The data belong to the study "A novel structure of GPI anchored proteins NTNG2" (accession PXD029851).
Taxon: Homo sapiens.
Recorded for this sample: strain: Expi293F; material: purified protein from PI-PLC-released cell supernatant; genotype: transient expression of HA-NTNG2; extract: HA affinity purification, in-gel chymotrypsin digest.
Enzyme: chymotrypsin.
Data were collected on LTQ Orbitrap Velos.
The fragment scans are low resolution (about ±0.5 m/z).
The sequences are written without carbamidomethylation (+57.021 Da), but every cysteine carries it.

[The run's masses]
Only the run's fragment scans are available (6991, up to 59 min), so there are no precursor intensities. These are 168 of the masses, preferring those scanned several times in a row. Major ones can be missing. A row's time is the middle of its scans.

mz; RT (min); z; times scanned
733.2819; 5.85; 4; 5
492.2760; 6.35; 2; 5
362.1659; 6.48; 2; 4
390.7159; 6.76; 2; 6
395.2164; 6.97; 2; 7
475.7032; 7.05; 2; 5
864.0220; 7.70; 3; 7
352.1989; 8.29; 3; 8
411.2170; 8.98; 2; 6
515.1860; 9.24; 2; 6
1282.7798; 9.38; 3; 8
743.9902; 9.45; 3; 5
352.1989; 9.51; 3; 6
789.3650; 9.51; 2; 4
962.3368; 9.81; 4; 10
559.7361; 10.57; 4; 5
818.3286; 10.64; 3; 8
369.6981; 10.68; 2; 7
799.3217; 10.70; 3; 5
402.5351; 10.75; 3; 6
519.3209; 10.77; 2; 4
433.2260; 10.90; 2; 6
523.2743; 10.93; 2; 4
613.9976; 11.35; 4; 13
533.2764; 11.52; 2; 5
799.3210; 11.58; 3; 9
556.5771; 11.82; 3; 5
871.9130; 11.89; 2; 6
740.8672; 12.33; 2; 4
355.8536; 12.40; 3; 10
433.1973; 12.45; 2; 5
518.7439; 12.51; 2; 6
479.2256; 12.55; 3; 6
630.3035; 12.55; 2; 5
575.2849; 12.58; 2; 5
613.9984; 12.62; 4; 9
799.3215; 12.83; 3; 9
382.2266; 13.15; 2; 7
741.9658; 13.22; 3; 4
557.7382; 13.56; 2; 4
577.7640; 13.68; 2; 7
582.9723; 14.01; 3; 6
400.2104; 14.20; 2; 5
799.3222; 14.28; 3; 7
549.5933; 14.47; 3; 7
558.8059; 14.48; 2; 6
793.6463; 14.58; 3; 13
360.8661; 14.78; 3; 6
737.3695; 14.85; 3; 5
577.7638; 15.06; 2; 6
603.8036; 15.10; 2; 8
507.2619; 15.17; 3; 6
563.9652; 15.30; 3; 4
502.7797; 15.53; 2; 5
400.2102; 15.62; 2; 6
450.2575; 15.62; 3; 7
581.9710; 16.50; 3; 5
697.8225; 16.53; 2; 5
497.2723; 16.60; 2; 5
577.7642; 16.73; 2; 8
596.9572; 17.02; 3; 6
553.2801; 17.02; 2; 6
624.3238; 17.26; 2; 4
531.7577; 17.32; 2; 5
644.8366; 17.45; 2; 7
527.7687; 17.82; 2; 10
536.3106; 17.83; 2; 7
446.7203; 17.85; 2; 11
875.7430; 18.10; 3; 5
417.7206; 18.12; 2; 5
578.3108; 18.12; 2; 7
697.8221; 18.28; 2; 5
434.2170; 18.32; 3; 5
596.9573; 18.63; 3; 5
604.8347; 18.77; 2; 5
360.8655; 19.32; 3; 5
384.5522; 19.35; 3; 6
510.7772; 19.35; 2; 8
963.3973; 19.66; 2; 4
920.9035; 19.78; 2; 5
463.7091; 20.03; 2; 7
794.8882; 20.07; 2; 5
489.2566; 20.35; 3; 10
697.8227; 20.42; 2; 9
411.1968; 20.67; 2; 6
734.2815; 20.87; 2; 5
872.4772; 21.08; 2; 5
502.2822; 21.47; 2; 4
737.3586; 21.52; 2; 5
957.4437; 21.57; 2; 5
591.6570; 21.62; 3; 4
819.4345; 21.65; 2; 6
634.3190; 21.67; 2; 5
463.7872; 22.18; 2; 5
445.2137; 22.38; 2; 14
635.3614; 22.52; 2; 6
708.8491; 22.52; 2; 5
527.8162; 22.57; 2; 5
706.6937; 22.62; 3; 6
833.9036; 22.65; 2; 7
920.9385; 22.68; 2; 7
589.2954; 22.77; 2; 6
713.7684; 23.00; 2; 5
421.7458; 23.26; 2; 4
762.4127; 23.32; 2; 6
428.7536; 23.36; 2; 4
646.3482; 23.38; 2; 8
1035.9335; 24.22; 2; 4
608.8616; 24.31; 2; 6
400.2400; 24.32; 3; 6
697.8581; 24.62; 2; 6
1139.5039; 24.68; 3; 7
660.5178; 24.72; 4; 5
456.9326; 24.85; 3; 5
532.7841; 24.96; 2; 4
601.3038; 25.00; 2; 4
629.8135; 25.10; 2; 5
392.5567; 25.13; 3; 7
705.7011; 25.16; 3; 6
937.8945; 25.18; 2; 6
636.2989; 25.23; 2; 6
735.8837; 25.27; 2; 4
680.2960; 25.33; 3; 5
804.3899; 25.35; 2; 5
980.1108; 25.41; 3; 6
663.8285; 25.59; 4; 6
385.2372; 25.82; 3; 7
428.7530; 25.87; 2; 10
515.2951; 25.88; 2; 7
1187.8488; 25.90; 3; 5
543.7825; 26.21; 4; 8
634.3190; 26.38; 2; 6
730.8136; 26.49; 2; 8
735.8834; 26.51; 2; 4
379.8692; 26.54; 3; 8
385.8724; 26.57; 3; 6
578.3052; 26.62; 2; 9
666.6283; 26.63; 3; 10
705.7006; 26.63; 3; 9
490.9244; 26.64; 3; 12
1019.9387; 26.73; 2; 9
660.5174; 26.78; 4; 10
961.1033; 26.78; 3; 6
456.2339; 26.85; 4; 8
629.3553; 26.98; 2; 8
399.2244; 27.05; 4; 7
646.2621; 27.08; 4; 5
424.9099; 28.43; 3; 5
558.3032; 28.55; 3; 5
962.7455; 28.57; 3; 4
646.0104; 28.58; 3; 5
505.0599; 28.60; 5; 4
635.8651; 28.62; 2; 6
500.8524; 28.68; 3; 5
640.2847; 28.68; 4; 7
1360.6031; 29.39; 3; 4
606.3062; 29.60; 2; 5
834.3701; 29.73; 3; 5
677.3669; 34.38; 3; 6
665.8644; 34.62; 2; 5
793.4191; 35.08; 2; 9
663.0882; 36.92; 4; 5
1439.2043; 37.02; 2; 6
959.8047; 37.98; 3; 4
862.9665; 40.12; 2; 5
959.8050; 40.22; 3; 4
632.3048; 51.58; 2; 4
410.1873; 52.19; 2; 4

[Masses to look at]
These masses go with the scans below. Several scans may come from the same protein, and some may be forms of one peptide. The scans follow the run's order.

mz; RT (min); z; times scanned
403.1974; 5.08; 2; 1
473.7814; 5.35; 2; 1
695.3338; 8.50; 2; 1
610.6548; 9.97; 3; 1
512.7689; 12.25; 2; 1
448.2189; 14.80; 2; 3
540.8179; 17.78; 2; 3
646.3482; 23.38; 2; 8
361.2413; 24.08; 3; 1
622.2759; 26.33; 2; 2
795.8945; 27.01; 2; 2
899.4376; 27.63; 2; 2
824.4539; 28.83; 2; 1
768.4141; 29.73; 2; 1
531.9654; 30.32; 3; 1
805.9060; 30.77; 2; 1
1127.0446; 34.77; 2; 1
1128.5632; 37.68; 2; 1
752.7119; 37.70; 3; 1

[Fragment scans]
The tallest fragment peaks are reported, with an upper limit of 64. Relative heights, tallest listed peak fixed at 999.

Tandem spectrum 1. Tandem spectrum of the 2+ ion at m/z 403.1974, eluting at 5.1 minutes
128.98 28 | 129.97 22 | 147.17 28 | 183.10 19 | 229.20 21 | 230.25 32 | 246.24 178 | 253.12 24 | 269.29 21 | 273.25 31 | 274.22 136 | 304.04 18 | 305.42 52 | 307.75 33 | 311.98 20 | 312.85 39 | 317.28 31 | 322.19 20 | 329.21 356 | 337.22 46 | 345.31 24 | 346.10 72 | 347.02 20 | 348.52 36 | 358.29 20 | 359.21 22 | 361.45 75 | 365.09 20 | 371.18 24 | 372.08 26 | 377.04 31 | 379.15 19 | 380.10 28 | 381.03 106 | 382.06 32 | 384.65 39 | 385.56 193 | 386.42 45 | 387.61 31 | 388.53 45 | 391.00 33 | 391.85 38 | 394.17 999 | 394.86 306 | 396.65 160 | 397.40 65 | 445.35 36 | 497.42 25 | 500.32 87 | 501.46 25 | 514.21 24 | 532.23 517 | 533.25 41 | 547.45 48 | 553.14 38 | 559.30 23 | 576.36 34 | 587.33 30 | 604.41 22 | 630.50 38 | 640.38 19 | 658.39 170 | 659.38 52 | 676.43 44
Peak assignments:
m/z 230.25: y2+
m/z 317.28: y3+
m/z 445.35: y4+
m/z 532.23: y5+
m/z 274.22: b2+
m/z 576.36: b5+
m/z 559.30: b5-NH3+
m/z 246.24: a2+
m/z 394.17: prec-H2O++
m/z 533.25: y5+ 13C
Likeliest peptide: CLSKSPN, 0.95
Source protein: Elongation factor 2 (EEF2, P13639)

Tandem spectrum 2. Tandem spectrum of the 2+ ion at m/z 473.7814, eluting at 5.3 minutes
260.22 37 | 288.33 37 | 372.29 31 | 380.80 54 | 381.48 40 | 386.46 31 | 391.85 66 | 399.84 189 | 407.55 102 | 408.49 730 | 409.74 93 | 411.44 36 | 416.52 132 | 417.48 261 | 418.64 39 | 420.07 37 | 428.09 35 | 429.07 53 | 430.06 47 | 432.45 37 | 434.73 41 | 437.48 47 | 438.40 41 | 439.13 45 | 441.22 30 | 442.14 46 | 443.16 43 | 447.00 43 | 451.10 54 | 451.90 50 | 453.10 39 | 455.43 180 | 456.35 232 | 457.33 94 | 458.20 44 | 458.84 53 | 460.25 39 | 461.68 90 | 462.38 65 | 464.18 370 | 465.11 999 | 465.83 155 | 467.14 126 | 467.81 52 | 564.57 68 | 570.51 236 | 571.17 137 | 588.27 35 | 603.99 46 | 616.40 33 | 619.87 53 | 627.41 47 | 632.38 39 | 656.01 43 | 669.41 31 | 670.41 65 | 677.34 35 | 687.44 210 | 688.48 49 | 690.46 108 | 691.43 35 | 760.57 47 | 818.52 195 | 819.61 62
Peak assignments:
m/z 260.22: y2+
m/z 432.45: y4+
m/z 690.46: y6+
m/z 818.52: y7+
m/z 409.74: y7++
m/z 616.40: b5+
m/z 687.44: b6+
m/z 408.49: b7++
m/z 669.41: b6-H2O+
m/z 670.41: b6-NH3+
m/z 465.11: prec-H2O++
m/z 688.48: b6+ 13C
m/z 691.43: y6+ 13C
m/z 819.61: y7+ 13C
Likeliest peptide: KKEETAKL, 0.95
Source protein: Elongation factor 2 (EEF2, P13639)

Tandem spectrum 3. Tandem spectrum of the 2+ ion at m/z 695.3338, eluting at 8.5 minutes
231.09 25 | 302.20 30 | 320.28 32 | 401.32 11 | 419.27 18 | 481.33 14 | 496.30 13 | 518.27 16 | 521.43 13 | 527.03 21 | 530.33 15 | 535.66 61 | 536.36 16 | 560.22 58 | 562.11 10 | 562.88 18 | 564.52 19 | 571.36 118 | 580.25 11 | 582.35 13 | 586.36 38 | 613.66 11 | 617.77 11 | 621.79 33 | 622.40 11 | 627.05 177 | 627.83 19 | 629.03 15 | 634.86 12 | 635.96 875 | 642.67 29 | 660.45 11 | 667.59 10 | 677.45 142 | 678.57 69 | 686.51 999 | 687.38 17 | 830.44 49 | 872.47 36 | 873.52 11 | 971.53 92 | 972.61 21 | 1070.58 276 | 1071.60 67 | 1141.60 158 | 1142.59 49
Peak assignments:
m/z 320.28: y3+
m/z 419.27: y4+
m/z 830.44: y8+
m/z 560.22: b5+
m/z 872.47: b8+
m/z 971.53: b9+
m/z 1070.58: b10+
m/z 1141.60: b11+
m/z 571.36: b11++
m/z 635.96: b12++
m/z 231.09: y2-H2O+
m/z 302.20: y3-H2O+
m/z 627.05: b12-H2O++
m/z 686.51: prec-H2O++
m/z 873.52: b8+ 13C
m/z 972.61: b9+ 13C
m/z 1071.60: b10+ 13C
Likeliest peptide: DNSSRPSQVVAET, 0.99
Source protein: Elongation factor 2 (EEF2, P13639)

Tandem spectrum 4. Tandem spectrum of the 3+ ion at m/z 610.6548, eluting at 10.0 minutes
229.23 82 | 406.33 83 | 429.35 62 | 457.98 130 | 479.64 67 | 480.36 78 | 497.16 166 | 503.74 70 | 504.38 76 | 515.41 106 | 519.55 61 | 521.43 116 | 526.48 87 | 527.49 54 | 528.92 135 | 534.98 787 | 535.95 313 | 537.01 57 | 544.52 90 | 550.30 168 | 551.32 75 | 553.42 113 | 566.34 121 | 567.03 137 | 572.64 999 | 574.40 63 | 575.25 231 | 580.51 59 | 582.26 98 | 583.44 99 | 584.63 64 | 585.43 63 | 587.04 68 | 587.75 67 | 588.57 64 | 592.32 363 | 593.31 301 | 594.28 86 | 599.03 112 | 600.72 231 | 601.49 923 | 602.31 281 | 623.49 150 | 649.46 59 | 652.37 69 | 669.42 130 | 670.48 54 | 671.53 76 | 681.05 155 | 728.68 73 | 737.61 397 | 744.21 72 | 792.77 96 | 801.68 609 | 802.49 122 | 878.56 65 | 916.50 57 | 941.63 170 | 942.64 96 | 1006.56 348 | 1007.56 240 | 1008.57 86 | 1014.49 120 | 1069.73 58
Peak assignments:
m/z 671.53: y6+
m/z 457.98: y8++
m/z 515.41: y9++
m/z 623.49: y11++
m/z 681.05: y12++
m/z 572.64: y15+++
m/z 916.50: b8+
m/z 229.23: y2+ or b2+
m/z 534.98: y14+++ or b14+++
m/z 737.61: y13++ or b13++
m/z 801.68: y14++ or b14++
Likeliest peptide: DIKLDSEDKDKEGKPL, 0.90
Source protein: Elongation factor 2 (EEF2, P13639)

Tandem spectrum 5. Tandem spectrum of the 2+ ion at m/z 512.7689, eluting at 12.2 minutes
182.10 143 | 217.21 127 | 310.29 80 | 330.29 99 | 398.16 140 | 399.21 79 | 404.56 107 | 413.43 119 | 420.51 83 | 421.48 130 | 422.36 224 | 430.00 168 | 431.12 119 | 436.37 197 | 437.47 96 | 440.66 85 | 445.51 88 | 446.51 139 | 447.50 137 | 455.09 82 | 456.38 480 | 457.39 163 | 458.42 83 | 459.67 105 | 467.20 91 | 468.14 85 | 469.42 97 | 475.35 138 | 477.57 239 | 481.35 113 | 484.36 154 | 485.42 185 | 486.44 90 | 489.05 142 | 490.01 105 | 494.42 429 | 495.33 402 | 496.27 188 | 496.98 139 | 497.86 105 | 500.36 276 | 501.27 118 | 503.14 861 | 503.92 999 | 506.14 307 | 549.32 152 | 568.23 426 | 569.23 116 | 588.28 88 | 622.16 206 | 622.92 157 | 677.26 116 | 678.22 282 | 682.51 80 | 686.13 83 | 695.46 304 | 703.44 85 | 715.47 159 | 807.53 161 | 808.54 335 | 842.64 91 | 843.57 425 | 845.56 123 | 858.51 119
Peak assignments:
m/z 182.10: y1+
m/z 310.29: y2+
m/z 695.46: y6+
m/z 808.54: y7+
m/z 217.21: b2+
m/z 330.29: b3+
m/z 715.47: b7+
m/z 843.57: b8+
m/z 503.92: prec-H2O++
Likeliest peptide: TDITKGVQY, 0.80
Source protein: Elongation factor 2 (EEF2, P13639), if the peptide is right

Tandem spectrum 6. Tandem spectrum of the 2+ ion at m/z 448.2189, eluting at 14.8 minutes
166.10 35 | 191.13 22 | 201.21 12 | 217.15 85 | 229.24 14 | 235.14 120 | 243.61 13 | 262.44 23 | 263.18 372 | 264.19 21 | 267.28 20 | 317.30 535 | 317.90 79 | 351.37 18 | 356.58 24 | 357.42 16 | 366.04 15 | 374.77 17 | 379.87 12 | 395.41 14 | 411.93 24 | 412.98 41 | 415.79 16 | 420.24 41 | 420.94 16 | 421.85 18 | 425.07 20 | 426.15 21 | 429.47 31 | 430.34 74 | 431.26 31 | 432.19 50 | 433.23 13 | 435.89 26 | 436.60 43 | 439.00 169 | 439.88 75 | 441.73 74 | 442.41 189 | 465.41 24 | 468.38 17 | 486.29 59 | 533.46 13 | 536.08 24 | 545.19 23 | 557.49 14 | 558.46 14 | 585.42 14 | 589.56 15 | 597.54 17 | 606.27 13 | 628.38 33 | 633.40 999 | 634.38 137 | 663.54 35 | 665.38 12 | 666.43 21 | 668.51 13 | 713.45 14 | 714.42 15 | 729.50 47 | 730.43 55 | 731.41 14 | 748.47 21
Peak assignments:
m/z 166.10: y1+
m/z 465.41: y4+
m/z 633.40: y6+
m/z 317.30: y6++
m/z 748.47: y7+
m/z 263.18: b2+
m/z 431.26: b4+
m/z 545.19: b5+
m/z 235.14: a2+
m/z 439.00: prec-H2O++
m/z 634.38: y6+ 13C
Likeliest peptide: FDPANGKF, 0.99
Source protein: Elongation factor 2 (EEF2, P13639)

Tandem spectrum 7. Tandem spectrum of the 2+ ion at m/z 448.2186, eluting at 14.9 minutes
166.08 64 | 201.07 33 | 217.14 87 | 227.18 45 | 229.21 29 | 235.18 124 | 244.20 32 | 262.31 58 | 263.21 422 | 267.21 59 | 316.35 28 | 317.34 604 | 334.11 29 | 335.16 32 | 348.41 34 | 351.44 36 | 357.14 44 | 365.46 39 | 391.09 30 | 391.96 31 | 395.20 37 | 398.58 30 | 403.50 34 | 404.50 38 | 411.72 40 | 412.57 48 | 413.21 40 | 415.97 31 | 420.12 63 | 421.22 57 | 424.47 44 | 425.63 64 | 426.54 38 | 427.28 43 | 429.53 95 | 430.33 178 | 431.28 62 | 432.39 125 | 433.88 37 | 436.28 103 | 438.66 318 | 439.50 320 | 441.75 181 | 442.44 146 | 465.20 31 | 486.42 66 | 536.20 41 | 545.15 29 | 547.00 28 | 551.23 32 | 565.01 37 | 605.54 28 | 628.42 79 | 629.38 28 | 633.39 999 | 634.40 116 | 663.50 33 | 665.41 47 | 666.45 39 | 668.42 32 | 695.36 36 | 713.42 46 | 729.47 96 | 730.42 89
The same precursor as scan 6 and at about the same time. The peaks in common include scan 6's b2+, b4+, y1+, y6+ and y6++.
Peak assignments:
m/z 166.08: y1+
m/z 633.39: y6+
m/z 317.34: y6++
m/z 263.21: b2+
m/z 431.28: b4+
m/z 413.21: b4-H2O+
m/z 713.42: b7-NH3+
m/z 235.18: a2+
m/z 439.50: prec-H2O++
m/z 634.40: y6+ 13C
Likeliest peptide: FDPANGKF, 0.99
Source protein: Elongation factor 2 (EEF2, P13639)

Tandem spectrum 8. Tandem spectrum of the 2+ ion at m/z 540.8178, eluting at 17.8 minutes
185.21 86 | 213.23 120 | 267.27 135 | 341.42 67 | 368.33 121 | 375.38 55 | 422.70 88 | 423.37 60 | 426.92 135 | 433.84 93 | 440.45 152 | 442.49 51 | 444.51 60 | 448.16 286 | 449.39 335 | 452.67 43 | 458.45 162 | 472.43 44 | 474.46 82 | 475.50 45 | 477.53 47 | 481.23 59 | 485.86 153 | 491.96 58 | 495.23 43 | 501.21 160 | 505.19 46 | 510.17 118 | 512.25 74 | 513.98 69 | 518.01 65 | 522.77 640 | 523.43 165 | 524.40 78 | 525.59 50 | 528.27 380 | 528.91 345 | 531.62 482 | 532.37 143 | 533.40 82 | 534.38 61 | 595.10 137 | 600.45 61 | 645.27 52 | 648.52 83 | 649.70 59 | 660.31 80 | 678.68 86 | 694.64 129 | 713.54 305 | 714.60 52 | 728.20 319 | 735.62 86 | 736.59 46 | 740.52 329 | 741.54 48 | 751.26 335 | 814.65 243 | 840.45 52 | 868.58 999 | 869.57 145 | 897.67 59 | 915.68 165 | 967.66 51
Peak assignments:
m/z 267.27: y2+
m/z 368.33: y3+
m/z 740.52: y7+
m/z 868.58: y8+
m/z 967.66: y9+
m/z 213.23: b2+
m/z 341.42: b3+
m/z 442.49: b4+
m/z 600.45: b6+
m/z 713.54: b7+
m/z 814.65: b8+
m/z 915.68: b9+
m/z 458.45: b9++
m/z 897.67: b9-H2O+
m/z 185.21: a2+
m/z 531.62: prec-H2O++
m/z 714.60: b7+ 13C
m/z 741.54: y7+ 13C
m/z 869.57: y8+ 13C
Likeliest peptide: LVKTGTITTF, 0.99
Source protein: Elongation factor 2 (EEF2, P13639)

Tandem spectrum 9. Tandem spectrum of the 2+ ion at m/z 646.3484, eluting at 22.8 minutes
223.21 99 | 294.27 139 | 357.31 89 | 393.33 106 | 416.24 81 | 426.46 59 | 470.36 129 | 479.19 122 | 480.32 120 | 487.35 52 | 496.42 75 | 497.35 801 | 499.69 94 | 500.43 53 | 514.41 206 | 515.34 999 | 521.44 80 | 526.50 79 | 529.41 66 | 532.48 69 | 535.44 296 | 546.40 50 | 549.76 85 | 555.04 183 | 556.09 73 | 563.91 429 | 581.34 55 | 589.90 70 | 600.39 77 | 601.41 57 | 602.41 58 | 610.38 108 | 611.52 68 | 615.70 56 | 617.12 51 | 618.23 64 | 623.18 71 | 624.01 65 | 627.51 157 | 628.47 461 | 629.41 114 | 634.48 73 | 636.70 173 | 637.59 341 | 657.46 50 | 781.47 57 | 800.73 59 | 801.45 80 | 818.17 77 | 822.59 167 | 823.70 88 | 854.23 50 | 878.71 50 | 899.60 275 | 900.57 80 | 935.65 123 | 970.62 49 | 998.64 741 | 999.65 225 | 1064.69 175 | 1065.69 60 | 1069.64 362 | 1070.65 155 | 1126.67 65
Peak assignments:
m/z 223.21: y2+
m/z 294.27: y3+
m/z 393.33: y4+
m/z 822.59: y8+
m/z 935.65: y9+
m/z 1064.69: y10+
m/z 589.90: y11++
m/z 357.31: b3+
m/z 470.36: b4+
m/z 899.60: b8+
m/z 998.64: b9+
m/z 1069.64: b10+
m/z 535.44: b10++
m/z 1126.67: b11+
m/z 563.91: b11++
m/z 581.34: b5-NH3+
m/z 970.62: a9+
m/z 637.59: prec-H2O++
m/z 823.70: y8+ 13C
m/z 900.57: b8+ 13C
m/z 999.65: b9+ 13C
m/z 1065.69: y10+ 13C
m/z 1070.65: b10+ 13C
Likeliest peptide: LNEIKDSVVAGF, 0.99
Source protein: Elongation factor 2 (EEF2, P13639)

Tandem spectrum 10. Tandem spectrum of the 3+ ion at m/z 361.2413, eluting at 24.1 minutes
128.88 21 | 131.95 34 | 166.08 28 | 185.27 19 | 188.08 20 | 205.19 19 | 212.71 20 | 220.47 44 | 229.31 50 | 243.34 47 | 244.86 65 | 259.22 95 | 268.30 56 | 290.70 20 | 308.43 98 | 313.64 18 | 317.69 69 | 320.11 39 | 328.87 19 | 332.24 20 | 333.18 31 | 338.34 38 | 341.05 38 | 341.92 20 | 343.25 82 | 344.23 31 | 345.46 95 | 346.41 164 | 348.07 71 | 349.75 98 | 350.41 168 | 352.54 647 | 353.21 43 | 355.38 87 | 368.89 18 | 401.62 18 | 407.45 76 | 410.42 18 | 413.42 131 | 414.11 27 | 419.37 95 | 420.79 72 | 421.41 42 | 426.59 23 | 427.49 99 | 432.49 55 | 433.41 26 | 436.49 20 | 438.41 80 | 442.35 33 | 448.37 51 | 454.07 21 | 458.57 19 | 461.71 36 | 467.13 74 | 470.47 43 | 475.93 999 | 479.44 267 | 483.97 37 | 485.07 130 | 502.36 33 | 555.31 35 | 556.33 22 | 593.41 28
Peak assignments:
m/z 346.41: y3+
m/z 502.36: y4+
m/z 485.07: y8++
m/z 419.37: b7++
m/z 475.93: b8++
m/z 355.38: prec-H2O+++
Likeliest peptide: LKPIQRTIL, 0.99
Source protein: Elongation factor 2 (EEF2, P13639)

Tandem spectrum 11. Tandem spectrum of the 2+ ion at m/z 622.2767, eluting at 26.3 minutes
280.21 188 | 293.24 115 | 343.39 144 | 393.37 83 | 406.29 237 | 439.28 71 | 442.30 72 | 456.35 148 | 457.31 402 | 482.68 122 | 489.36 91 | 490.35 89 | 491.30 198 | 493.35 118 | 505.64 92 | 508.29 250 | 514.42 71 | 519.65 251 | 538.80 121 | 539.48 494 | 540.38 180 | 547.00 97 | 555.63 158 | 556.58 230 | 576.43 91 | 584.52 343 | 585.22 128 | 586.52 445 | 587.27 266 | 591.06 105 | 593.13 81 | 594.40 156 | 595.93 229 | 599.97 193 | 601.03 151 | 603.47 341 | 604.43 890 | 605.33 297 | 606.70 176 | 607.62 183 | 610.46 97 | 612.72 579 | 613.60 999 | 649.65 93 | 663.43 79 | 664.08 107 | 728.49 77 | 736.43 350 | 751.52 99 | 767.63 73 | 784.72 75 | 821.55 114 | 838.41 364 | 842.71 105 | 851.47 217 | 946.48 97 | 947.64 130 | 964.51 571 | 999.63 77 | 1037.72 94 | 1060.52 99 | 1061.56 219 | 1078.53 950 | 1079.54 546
Peak assignments:
m/z 280.21: y2+
m/z 393.37: y3+
m/z 508.29: y4+
m/z 751.52: y6+
m/z 838.41: y7+
m/z 293.24: b2+
m/z 406.29: b3+
m/z 493.35: b4+
m/z 736.43: b6+
m/z 851.47: b7+
m/z 964.51: b8+
m/z 1078.53: b9+
m/z 491.30: y4-NH3+
m/z 946.48: b8-H2O+
m/z 1060.52: b9-H2O+
m/z 1061.56: b9-NH3+
m/z 613.60: prec-H2O++
m/z 1079.54: b9+ 13C
Likeliest peptide: YELSENDLNF, 0.99
Source protein: Elongation factor 2 (EEF2, P13639)

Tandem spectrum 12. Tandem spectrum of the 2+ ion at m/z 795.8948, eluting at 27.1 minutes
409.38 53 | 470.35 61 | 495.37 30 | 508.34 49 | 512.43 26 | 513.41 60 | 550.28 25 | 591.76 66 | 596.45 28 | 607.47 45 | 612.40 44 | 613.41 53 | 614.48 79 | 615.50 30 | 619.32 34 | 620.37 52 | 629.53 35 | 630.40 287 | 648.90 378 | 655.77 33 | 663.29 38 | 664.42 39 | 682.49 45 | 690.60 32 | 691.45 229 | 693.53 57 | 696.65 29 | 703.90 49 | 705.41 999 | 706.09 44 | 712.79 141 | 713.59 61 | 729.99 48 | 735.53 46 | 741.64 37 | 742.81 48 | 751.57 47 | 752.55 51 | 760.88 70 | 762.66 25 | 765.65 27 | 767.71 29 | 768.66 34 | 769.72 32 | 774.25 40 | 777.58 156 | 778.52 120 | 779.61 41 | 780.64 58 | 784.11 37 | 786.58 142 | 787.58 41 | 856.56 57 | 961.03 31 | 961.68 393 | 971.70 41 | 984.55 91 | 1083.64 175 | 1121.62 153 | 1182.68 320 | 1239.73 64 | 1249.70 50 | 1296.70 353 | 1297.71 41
Peak assignments:
m/z 409.38: y4+
m/z 508.34: y5+
m/z 607.47: y6+
m/z 735.53: y7+
m/z 961.68: y9+
m/z 1121.62: y10+
m/z 1249.70: y11+
m/z 470.35: b4+
m/z 630.40: b5+
m/z 856.56: b7+
m/z 984.55: b8+
m/z 1083.64: b9+
m/z 1182.68: b10+
m/z 1239.73: b11+
m/z 1296.70: b12+
m/z 612.40: b5-H2O+
m/z 613.41: b5-NH3+
m/z 1297.71: b12+ 13C
Likeliest peptide: VEIQCPEQVVGGIY, 0.99
Source protein: Elongation factor 2 (EEF2, P13639)

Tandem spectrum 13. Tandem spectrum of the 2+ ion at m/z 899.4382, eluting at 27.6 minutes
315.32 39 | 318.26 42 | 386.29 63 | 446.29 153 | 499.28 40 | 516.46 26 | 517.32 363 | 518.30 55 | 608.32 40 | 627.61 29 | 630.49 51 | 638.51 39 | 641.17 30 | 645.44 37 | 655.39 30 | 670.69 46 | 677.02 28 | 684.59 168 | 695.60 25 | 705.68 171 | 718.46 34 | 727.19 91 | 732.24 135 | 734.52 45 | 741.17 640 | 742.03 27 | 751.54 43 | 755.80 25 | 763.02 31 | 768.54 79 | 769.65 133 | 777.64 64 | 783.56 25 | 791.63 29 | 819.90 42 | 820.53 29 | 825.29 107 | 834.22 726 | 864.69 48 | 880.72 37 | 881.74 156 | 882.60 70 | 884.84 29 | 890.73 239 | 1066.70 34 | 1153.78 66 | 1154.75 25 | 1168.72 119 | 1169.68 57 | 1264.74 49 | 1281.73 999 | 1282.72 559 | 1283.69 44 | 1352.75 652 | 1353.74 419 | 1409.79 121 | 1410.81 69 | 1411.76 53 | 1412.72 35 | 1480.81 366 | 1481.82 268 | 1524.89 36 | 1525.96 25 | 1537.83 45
Peak assignments:
m/z 318.26: y3+
m/z 446.29: y5+
m/z 517.32: y6+
m/z 630.49: y7+
m/z 880.72: y9+
m/z 1066.70: y11+
m/z 1153.78: y12+
m/z 1282.72: y13+
m/z 1524.89: y15+
m/z 763.02: y15++
m/z 516.46: b4+
m/z 645.44: b5+
m/z 1168.72: b10+
m/z 1281.73: b11+
m/z 1352.75: b12+
m/z 1409.79: b13+
m/z 705.68: b13++
m/z 1480.81: b14+
m/z 741.17: b14++
m/z 1537.83: b15+
m/z 769.65: b15++
m/z 834.22: b16++
m/z 1264.74: y13-H2O+
m/z 732.24: b6+ or b14-H2O++
m/z 890.73: prec-H2O++
m/z 518.30: y6+ 13C
m/z 1154.75: y12+ 13C
m/z 1169.68: b10+ 13C
m/z 1283.69: y13+ 13C
m/z 1353.74: b12+ 13C
m/z 1410.81: b13+ 13C
m/z 1481.82: b14+ 13C
m/z 1525.96: y15+ 13C
Likeliest peptide: CIIEESGEHIIAGAGEL, 0.99
Source protein: Elongation factor 2 (EEF2, P13639)

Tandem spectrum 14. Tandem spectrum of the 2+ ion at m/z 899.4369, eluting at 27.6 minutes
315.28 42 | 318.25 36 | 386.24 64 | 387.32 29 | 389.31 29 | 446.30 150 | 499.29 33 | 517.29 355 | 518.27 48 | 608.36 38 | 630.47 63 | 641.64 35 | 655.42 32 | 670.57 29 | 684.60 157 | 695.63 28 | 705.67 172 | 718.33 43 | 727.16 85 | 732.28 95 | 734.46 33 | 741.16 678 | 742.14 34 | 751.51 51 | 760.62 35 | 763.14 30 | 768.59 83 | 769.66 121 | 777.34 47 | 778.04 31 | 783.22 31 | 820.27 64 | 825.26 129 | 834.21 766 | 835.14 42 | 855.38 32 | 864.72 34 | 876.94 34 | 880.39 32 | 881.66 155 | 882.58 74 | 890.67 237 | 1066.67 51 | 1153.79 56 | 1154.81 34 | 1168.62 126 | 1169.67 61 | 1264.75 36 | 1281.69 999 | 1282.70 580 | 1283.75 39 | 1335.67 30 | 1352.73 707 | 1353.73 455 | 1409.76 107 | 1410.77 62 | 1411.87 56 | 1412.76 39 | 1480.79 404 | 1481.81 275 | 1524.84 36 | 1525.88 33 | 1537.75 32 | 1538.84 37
The same precursor as scan 13 and at about the same time. Shared peaks include that scan's y5+, y6+, y7+, y11+, y12+, y13+, y15+ and y15++.
Peak assignments:
m/z 318.25: y3+
m/z 389.31: y4+
m/z 446.30: y5+
m/z 517.29: y6+
m/z 630.47: y7+
m/z 1066.67: y11+
m/z 1153.79: y12+
m/z 1282.70: y13+
m/z 1524.84: y15+
m/z 763.14: y15++
m/z 387.32: b3+
m/z 732.28: b6+
m/z 1168.62: b10+
m/z 1281.69: b11+
m/z 1352.73: b12+
m/z 1409.76: b13+
m/z 705.67: b13++
m/z 1480.79: b14+
m/z 741.16: b14++
m/z 1537.75: b15+
m/z 769.66: b15++
m/z 834.21: b16++
m/z 890.67: prec-H2O++
m/z 518.27: y6+ 13C
m/z 1154.81: y12+ 13C
m/z 1169.67: b10+ 13C
m/z 1283.75: y13+ 13C
m/z 1353.73: b12+ 13C
m/z 1410.77: b13+ 13C
m/z 1481.81: b14+ 13C
m/z 1525.88: y15+ 13C
m/z 1538.84: b15+ 13C
Likeliest peptide: CIIEESGEHIIAGAGEL, 0.99
Source protein: Elongation factor 2 (EEF2, P13639)

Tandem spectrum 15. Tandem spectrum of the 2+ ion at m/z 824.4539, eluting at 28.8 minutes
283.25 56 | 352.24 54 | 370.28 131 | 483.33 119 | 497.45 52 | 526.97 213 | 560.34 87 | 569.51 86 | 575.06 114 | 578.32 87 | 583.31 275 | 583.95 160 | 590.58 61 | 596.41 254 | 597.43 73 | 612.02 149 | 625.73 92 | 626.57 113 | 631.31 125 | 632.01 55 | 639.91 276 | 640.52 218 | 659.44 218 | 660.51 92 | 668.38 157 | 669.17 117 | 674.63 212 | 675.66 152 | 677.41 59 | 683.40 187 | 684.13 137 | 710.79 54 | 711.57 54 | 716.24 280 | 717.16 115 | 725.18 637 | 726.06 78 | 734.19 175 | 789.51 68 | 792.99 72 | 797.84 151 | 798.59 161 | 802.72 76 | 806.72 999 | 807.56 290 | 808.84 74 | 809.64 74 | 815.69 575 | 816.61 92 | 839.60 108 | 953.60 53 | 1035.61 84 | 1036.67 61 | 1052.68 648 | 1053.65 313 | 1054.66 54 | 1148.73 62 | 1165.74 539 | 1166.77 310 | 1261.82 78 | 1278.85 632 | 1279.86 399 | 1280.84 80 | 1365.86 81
Peak assignments:
m/z 283.25: y2+
m/z 483.33: y4+
m/z 596.41: y5+
m/z 809.64: y7+
m/z 497.45: b4+
m/z 626.57: b5+
m/z 839.60: b7+
m/z 953.60: b8+
m/z 1052.68: b9+
m/z 526.97: b9++
m/z 1165.74: b10+
m/z 1278.85: b11+
m/z 639.91: b11++
m/z 1365.86: b12+
m/z 734.19: b13++
m/z 352.24: y3-H2O+
m/z 578.32: y5-H2O+
m/z 677.41: y6-H2O+
m/z 1035.61: b9-NH3+
m/z 1148.73: b10-NH3+
m/z 1261.82: b11-NH3+
m/z 370.28: y3+ or a3+
m/z 815.69: prec-H2O++
m/z 597.43: y5+ 13C
m/z 1036.67: b9-NH3+ 13C
m/z 1053.65: b9+ 13C
m/z 1166.77: b10+ 13C
m/z 1279.86: b11+ 13C
Likeliest peptide: QRIVENVNVIISTY, 0.99
Source protein: Elongation factor 2 (EEF2, P13639)

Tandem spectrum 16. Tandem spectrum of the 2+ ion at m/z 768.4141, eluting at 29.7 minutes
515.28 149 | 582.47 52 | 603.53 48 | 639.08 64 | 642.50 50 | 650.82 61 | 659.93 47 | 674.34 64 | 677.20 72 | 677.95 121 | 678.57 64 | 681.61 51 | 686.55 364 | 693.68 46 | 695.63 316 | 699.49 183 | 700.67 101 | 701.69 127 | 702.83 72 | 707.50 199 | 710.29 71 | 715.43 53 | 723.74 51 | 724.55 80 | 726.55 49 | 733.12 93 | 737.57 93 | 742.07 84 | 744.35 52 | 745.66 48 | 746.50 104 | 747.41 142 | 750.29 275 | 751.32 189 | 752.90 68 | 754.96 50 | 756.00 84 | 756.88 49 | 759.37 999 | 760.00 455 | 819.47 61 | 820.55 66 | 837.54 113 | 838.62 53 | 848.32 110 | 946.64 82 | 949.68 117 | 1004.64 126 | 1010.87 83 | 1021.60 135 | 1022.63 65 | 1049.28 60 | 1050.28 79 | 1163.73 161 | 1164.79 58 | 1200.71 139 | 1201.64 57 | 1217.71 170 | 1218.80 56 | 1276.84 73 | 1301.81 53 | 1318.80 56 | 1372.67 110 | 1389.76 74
Peak assignments:
m/z 515.28: y5+
m/z 699.49: y7+
m/z 949.68: y9+
m/z 1163.73: y11+
m/z 582.47: y11++
m/z 1276.84: y12+
m/z 639.08: y12++
m/z 724.55: b6+
m/z 837.54: b7+
m/z 1021.60: b9+
m/z 1217.71: b11+
m/z 1318.80: b12+
m/z 707.50: b6-NH3+
m/z 819.47: b7-H2O+
m/z 820.55: b7-NH3+
m/z 1004.64: b9-NH3+
m/z 1200.71: b11-NH3+
m/z 1301.81: b12-NH3+
m/z 686.55: b13-H2O++
m/z 695.63: b13++ or y13-H2O++
m/z 759.37: prec-H2O++
m/z 700.67: y7+ 13C
m/z 838.62: b7+ 13C
m/z 1022.63: b9+ 13C
m/z 1164.79: y11+ 13C
m/z 1201.64: b11-NH3+ 13C
m/z 1218.80: b11+ 13C
Likeliest peptide: QMITIHLPSPVTAQ, 0.99
Source protein: Elongation factor 2 (EEF2, P13639)

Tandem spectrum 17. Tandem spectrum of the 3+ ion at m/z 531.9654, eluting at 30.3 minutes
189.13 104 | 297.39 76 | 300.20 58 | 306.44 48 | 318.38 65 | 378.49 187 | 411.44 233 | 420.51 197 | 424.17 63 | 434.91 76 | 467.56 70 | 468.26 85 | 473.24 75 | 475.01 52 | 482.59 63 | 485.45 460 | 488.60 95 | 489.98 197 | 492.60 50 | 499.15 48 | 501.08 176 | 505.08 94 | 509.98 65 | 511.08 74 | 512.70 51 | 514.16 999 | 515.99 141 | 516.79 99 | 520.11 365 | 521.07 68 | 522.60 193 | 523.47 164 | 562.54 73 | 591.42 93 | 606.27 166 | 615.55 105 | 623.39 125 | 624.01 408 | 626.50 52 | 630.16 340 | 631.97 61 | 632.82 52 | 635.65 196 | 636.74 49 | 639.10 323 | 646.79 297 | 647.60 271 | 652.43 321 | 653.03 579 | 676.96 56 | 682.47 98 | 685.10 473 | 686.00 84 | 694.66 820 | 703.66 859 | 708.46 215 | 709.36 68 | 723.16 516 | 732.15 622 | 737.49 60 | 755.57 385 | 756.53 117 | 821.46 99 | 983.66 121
Peak assignments:
m/z 189.13: y2+
m/z 755.57: y7+
m/z 378.49: y7++
m/z 434.91: y8++
m/z 983.66: y9+
m/z 492.60: y9++
m/z 306.44: b6++
m/z 420.51: b8++
m/z 639.10: b12++
m/z 703.66: b13++
m/z 732.15: b14++
m/z 488.60: b14+++
m/z 300.20: y3-H2O+
m/z 737.49: y7-H2O+
m/z 821.46: b8-H2O+
m/z 411.44: b8-H2O++
m/z 756.53: y7+ 13C
Likeliest peptide: EAKNPADLPKLVEGL, 0.99
Source protein: Elongation factor 2 (EEF2, P13639)

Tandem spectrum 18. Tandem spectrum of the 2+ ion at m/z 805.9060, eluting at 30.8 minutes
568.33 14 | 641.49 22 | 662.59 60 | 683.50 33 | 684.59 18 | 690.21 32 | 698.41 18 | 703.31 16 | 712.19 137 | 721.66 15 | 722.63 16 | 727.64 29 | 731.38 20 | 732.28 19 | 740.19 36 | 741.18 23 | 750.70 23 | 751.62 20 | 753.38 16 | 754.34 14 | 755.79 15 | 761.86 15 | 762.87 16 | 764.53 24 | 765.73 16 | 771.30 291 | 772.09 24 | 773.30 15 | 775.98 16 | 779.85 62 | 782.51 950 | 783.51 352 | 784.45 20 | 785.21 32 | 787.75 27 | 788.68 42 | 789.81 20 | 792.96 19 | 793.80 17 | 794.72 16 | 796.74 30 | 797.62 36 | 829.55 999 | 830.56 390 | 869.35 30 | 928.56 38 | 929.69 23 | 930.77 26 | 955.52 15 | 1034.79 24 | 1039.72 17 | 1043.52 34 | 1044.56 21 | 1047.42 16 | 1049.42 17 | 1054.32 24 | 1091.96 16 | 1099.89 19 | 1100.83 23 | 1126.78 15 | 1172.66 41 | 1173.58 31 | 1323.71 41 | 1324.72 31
Peak assignments:
m/z 829.55: y8+
m/z 928.56: y9+
m/z 1043.52: y10+
m/z 1172.66: y11+
m/z 683.50: b6+
m/z 782.51: b7+
m/z 1323.71: b12+
m/z 764.53: b7-H2O+
m/z 684.59: b6+ 13C
m/z 783.51: b7+ 13C
m/z 830.56: y8+ 13C
m/z 929.69: y9+ 13C
m/z 1044.56: y10+ 13C
m/z 1173.58: y11+ 13C
m/z 1324.72: b12+ 13C
Likeliest peptide: VEPIEDVPCGNIVGL, 0.99
Source protein: Elongation factor 2 (EEF2, P13639)

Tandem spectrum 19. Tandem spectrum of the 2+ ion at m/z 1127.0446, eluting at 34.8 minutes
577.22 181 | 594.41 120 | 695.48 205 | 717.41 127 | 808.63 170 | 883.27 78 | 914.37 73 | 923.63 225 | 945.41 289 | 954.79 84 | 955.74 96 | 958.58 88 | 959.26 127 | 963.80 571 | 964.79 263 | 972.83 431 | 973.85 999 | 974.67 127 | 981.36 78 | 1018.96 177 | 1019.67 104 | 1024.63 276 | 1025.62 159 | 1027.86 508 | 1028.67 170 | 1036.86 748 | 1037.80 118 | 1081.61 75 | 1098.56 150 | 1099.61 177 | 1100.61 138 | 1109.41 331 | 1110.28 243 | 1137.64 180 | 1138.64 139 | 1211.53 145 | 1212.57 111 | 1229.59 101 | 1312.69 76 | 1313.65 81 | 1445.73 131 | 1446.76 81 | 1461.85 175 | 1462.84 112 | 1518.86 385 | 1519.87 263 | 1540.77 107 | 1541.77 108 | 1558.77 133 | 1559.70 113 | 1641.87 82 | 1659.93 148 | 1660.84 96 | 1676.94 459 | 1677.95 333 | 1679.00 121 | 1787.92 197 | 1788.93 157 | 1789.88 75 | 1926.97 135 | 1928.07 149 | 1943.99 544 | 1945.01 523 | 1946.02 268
Peak assignments:
m/z 594.41: y5+
m/z 695.48: y6+
m/z 808.63: y7+
m/z 923.63: y8+
m/z 1024.63: y9+
m/z 1137.64: y10+
m/z 1461.85: y13+
m/z 1518.86: y14+
m/z 1676.94: y16+
m/z 1946.02: y19+
m/z 973.85: y19++
m/z 577.22: b5+
m/z 1229.59: b12+
m/z 1445.73: b14+
m/z 1558.77: b15+
m/z 1787.92: b17+
m/z 1943.99: b19+
m/z 1036.86: b20++
m/z 717.41: b7-H2O+
m/z 1098.56: b11-H2O+
m/z 1211.53: b12-H2O+
m/z 1312.69: b13-H2O+
m/z 1313.65: b13-NH3+
m/z 1540.77: b15-H2O+
m/z 1641.87: b16-H2O+
m/z 1926.97: b19-NH3+
m/z 1659.93: y16-NH3+ or b16+
m/z 1025.62: y9+ 13C
m/z 1138.64: y10+ 13C
m/z 1446.76: b14+ 13C
m/z 1462.84: y13+ 13C
m/z 1519.87: y14+ 13C
m/z 1559.70: b15+ 13C
m/z 1677.95: y16+ 13C
m/z 1788.93: b17+ 13C
m/z 1945.01: b19+ 13C
Likeliest peptide: CFGPDGTGPNILTDITKGVQY, 0.99
Source protein: Elongation factor 2 (EEF2, P13639)

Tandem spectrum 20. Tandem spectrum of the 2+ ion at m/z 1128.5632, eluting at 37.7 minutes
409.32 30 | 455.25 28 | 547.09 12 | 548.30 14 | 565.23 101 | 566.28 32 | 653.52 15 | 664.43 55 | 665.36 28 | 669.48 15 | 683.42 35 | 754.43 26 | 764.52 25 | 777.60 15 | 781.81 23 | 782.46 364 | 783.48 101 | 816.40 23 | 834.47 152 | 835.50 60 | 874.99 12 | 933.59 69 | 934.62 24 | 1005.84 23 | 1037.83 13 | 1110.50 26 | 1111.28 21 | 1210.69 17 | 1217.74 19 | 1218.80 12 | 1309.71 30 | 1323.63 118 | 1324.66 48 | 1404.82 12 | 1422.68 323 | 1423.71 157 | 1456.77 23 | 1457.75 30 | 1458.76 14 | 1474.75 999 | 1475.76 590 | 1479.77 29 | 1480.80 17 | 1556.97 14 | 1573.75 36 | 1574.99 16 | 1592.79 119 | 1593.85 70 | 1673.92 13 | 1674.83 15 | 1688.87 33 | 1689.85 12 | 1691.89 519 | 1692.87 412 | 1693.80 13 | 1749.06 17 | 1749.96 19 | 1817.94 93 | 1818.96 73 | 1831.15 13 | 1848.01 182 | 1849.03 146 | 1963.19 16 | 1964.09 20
Compared with scan 18, this peptide measures about 645.31 Da heavier. Shared peaks include that scan's b6+, b7+ and b12+. Moved by the same mass: scan 18's y8+ to 1474.75 (y14+ here), y9+ to 1573.75 (y15+ here), y10+ to 1688.87 (y16+ here), y11+ to 1817.94 (y17+ here).
Peak assignments:
m/z 409.32: y3+
m/z 565.23: y5+
m/z 664.43: y6+
m/z 834.47: y8+
m/z 933.59: y9+
m/z 1474.75: y14+
m/z 1573.75: y15+
m/z 1688.87: y16+
m/z 1817.94: y17+
m/z 683.42: b6+
m/z 782.46: b7+
m/z 1323.63: b12+
m/z 1422.68: b13+
m/z 1479.77: b14+
m/z 1592.79: b15+
m/z 1691.89: b16+
m/z 1848.01: b18+
m/z 816.40: y8-H2O+
m/z 1456.77: y14-H2O+
m/z 1457.75: y14-NH3+
m/z 764.52: b7-H2O+
m/z 1673.92: b16-H2O+
m/z 1674.83: b16-NH3+
m/z 754.43: a7+
m/z 566.28: y5+ 13C
m/z 783.48: b7+ 13C
m/z 835.50: y8+ 13C
m/z 934.62: y9+ 13C
m/z 1324.66: b12+ 13C
m/z 1423.71: b13+ 13C
m/z 1458.76: y14-NH3+ 13C
m/z 1475.76: y14+ 13C
m/z 1480.80: b14+ 13C
m/z 1593.85: b15+ 13C
m/z 1689.85: y16+ 13C
m/z 1692.87: b16+ 13C
m/z 1818.96: y17+ 13C
m/z 1849.03: b18+ 13C
Likeliest peptide: VEPIEDVPCGNIVGLVGVDQF, 0.99
Source protein: Elongation factor 2 (EEF2, P13639)

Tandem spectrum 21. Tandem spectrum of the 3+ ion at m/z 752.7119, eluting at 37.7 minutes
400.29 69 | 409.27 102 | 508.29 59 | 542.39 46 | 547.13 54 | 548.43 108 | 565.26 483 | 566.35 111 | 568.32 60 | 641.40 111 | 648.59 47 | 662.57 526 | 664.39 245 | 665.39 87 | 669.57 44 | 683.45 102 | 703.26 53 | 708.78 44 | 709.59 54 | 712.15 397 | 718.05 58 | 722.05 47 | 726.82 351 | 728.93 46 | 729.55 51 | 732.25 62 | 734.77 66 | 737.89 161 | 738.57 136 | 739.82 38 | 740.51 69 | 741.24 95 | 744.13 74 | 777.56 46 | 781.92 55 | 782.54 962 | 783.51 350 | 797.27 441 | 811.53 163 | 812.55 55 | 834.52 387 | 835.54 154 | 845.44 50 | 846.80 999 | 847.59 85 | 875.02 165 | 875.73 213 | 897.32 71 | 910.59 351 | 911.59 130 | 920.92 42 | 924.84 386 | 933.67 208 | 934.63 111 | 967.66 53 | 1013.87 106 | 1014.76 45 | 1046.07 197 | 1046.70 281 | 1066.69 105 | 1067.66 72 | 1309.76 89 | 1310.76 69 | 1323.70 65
Same neutral mass as scan 20, in a different charge state and at about the same time. The peaks in common include that scan's b6+, b7+, b12+, y3+, y5+, y6+, y8+ and y9+.
Peak assignments:
m/z 409.27: y3+
m/z 508.29: y4+
m/z 565.26: y5+
m/z 664.39: y6+
m/z 777.56: y7+
m/z 834.52: y8+
m/z 933.67: y9+
m/z 1046.70: y10+
m/z 568.32: b5+
m/z 683.45: b6+
m/z 782.54: b7+
m/z 1323.70: b12+
m/z 662.57: b12++
m/z 712.15: b13++
m/z 740.51: b14++
m/z 797.27: b15++
m/z 846.80: b16++
m/z 875.02: b17++
m/z 924.84: b18++
m/z 1046.07: b20++
m/z 566.35: y5+ 13C
m/z 783.51: b7+ 13C
m/z 835.54: y8+ 13C
m/z 934.63: y9+ 13C
Likeliest peptide: VEPIEDVPCGNIVGLVGVDQF, 0.99
Source protein: Elongation factor 2 (EEF2, P13639)

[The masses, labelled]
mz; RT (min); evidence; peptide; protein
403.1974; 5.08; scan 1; CLSKSPN; EEF2
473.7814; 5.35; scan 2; KKEETAKL; EEF2
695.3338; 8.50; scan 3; DNSSRPSQVVAET; EEF2
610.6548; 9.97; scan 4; DIKLDSEDKDKEGKPL; EEF2
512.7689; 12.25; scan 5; TDITKGVQY (uncertain); EEF2, if the peptide is right
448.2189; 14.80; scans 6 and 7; FDPANGKF; EEF2
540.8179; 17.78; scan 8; LVKTGTITTF; EEF2
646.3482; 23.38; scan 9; LNEIKDSVVAGF; EEF2
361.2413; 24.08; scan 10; LKPIQRTIL; EEF2
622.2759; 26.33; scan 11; YELSENDLNF; EEF2
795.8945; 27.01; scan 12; VEIQCPEQVVGGIY; EEF2
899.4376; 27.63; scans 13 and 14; CIIEESGEHIIAGAGEL; EEF2
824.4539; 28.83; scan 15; QRIVENVNVIISTY; EEF2
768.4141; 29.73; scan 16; QMITIHLPSPVTAQ; EEF2
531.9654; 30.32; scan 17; EAKNPADLPKLVEGL; EEF2
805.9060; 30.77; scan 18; VEPIEDVPCGNIVGL; EEF2
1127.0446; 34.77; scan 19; CFGPDGTGPNILTDITKGVQY; EEF2
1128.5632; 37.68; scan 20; VEPIEDVPCGNIVGLVGVDQF; EEF2
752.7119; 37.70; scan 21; VEPIEDVPCGNIVGLVGVDQF; EEF2

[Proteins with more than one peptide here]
- Scans 1, 2, 3, 4, 6, 7, 8, 9, 10, 11, 12, 13, 14, 15, 16, 17, 18, 19, 20 and 21: 17 peptides of Elongation factor 2 (EEF2, P13639). These scans cover residues 79-88, 179-192, 266-273, 308-315, 320-335, 352-365, 444-452, 458-488, 510-524, 536-552, 591-597, 651-683, 747-760 and 826-838 of its 858 residues. Scan 5 may belong here too.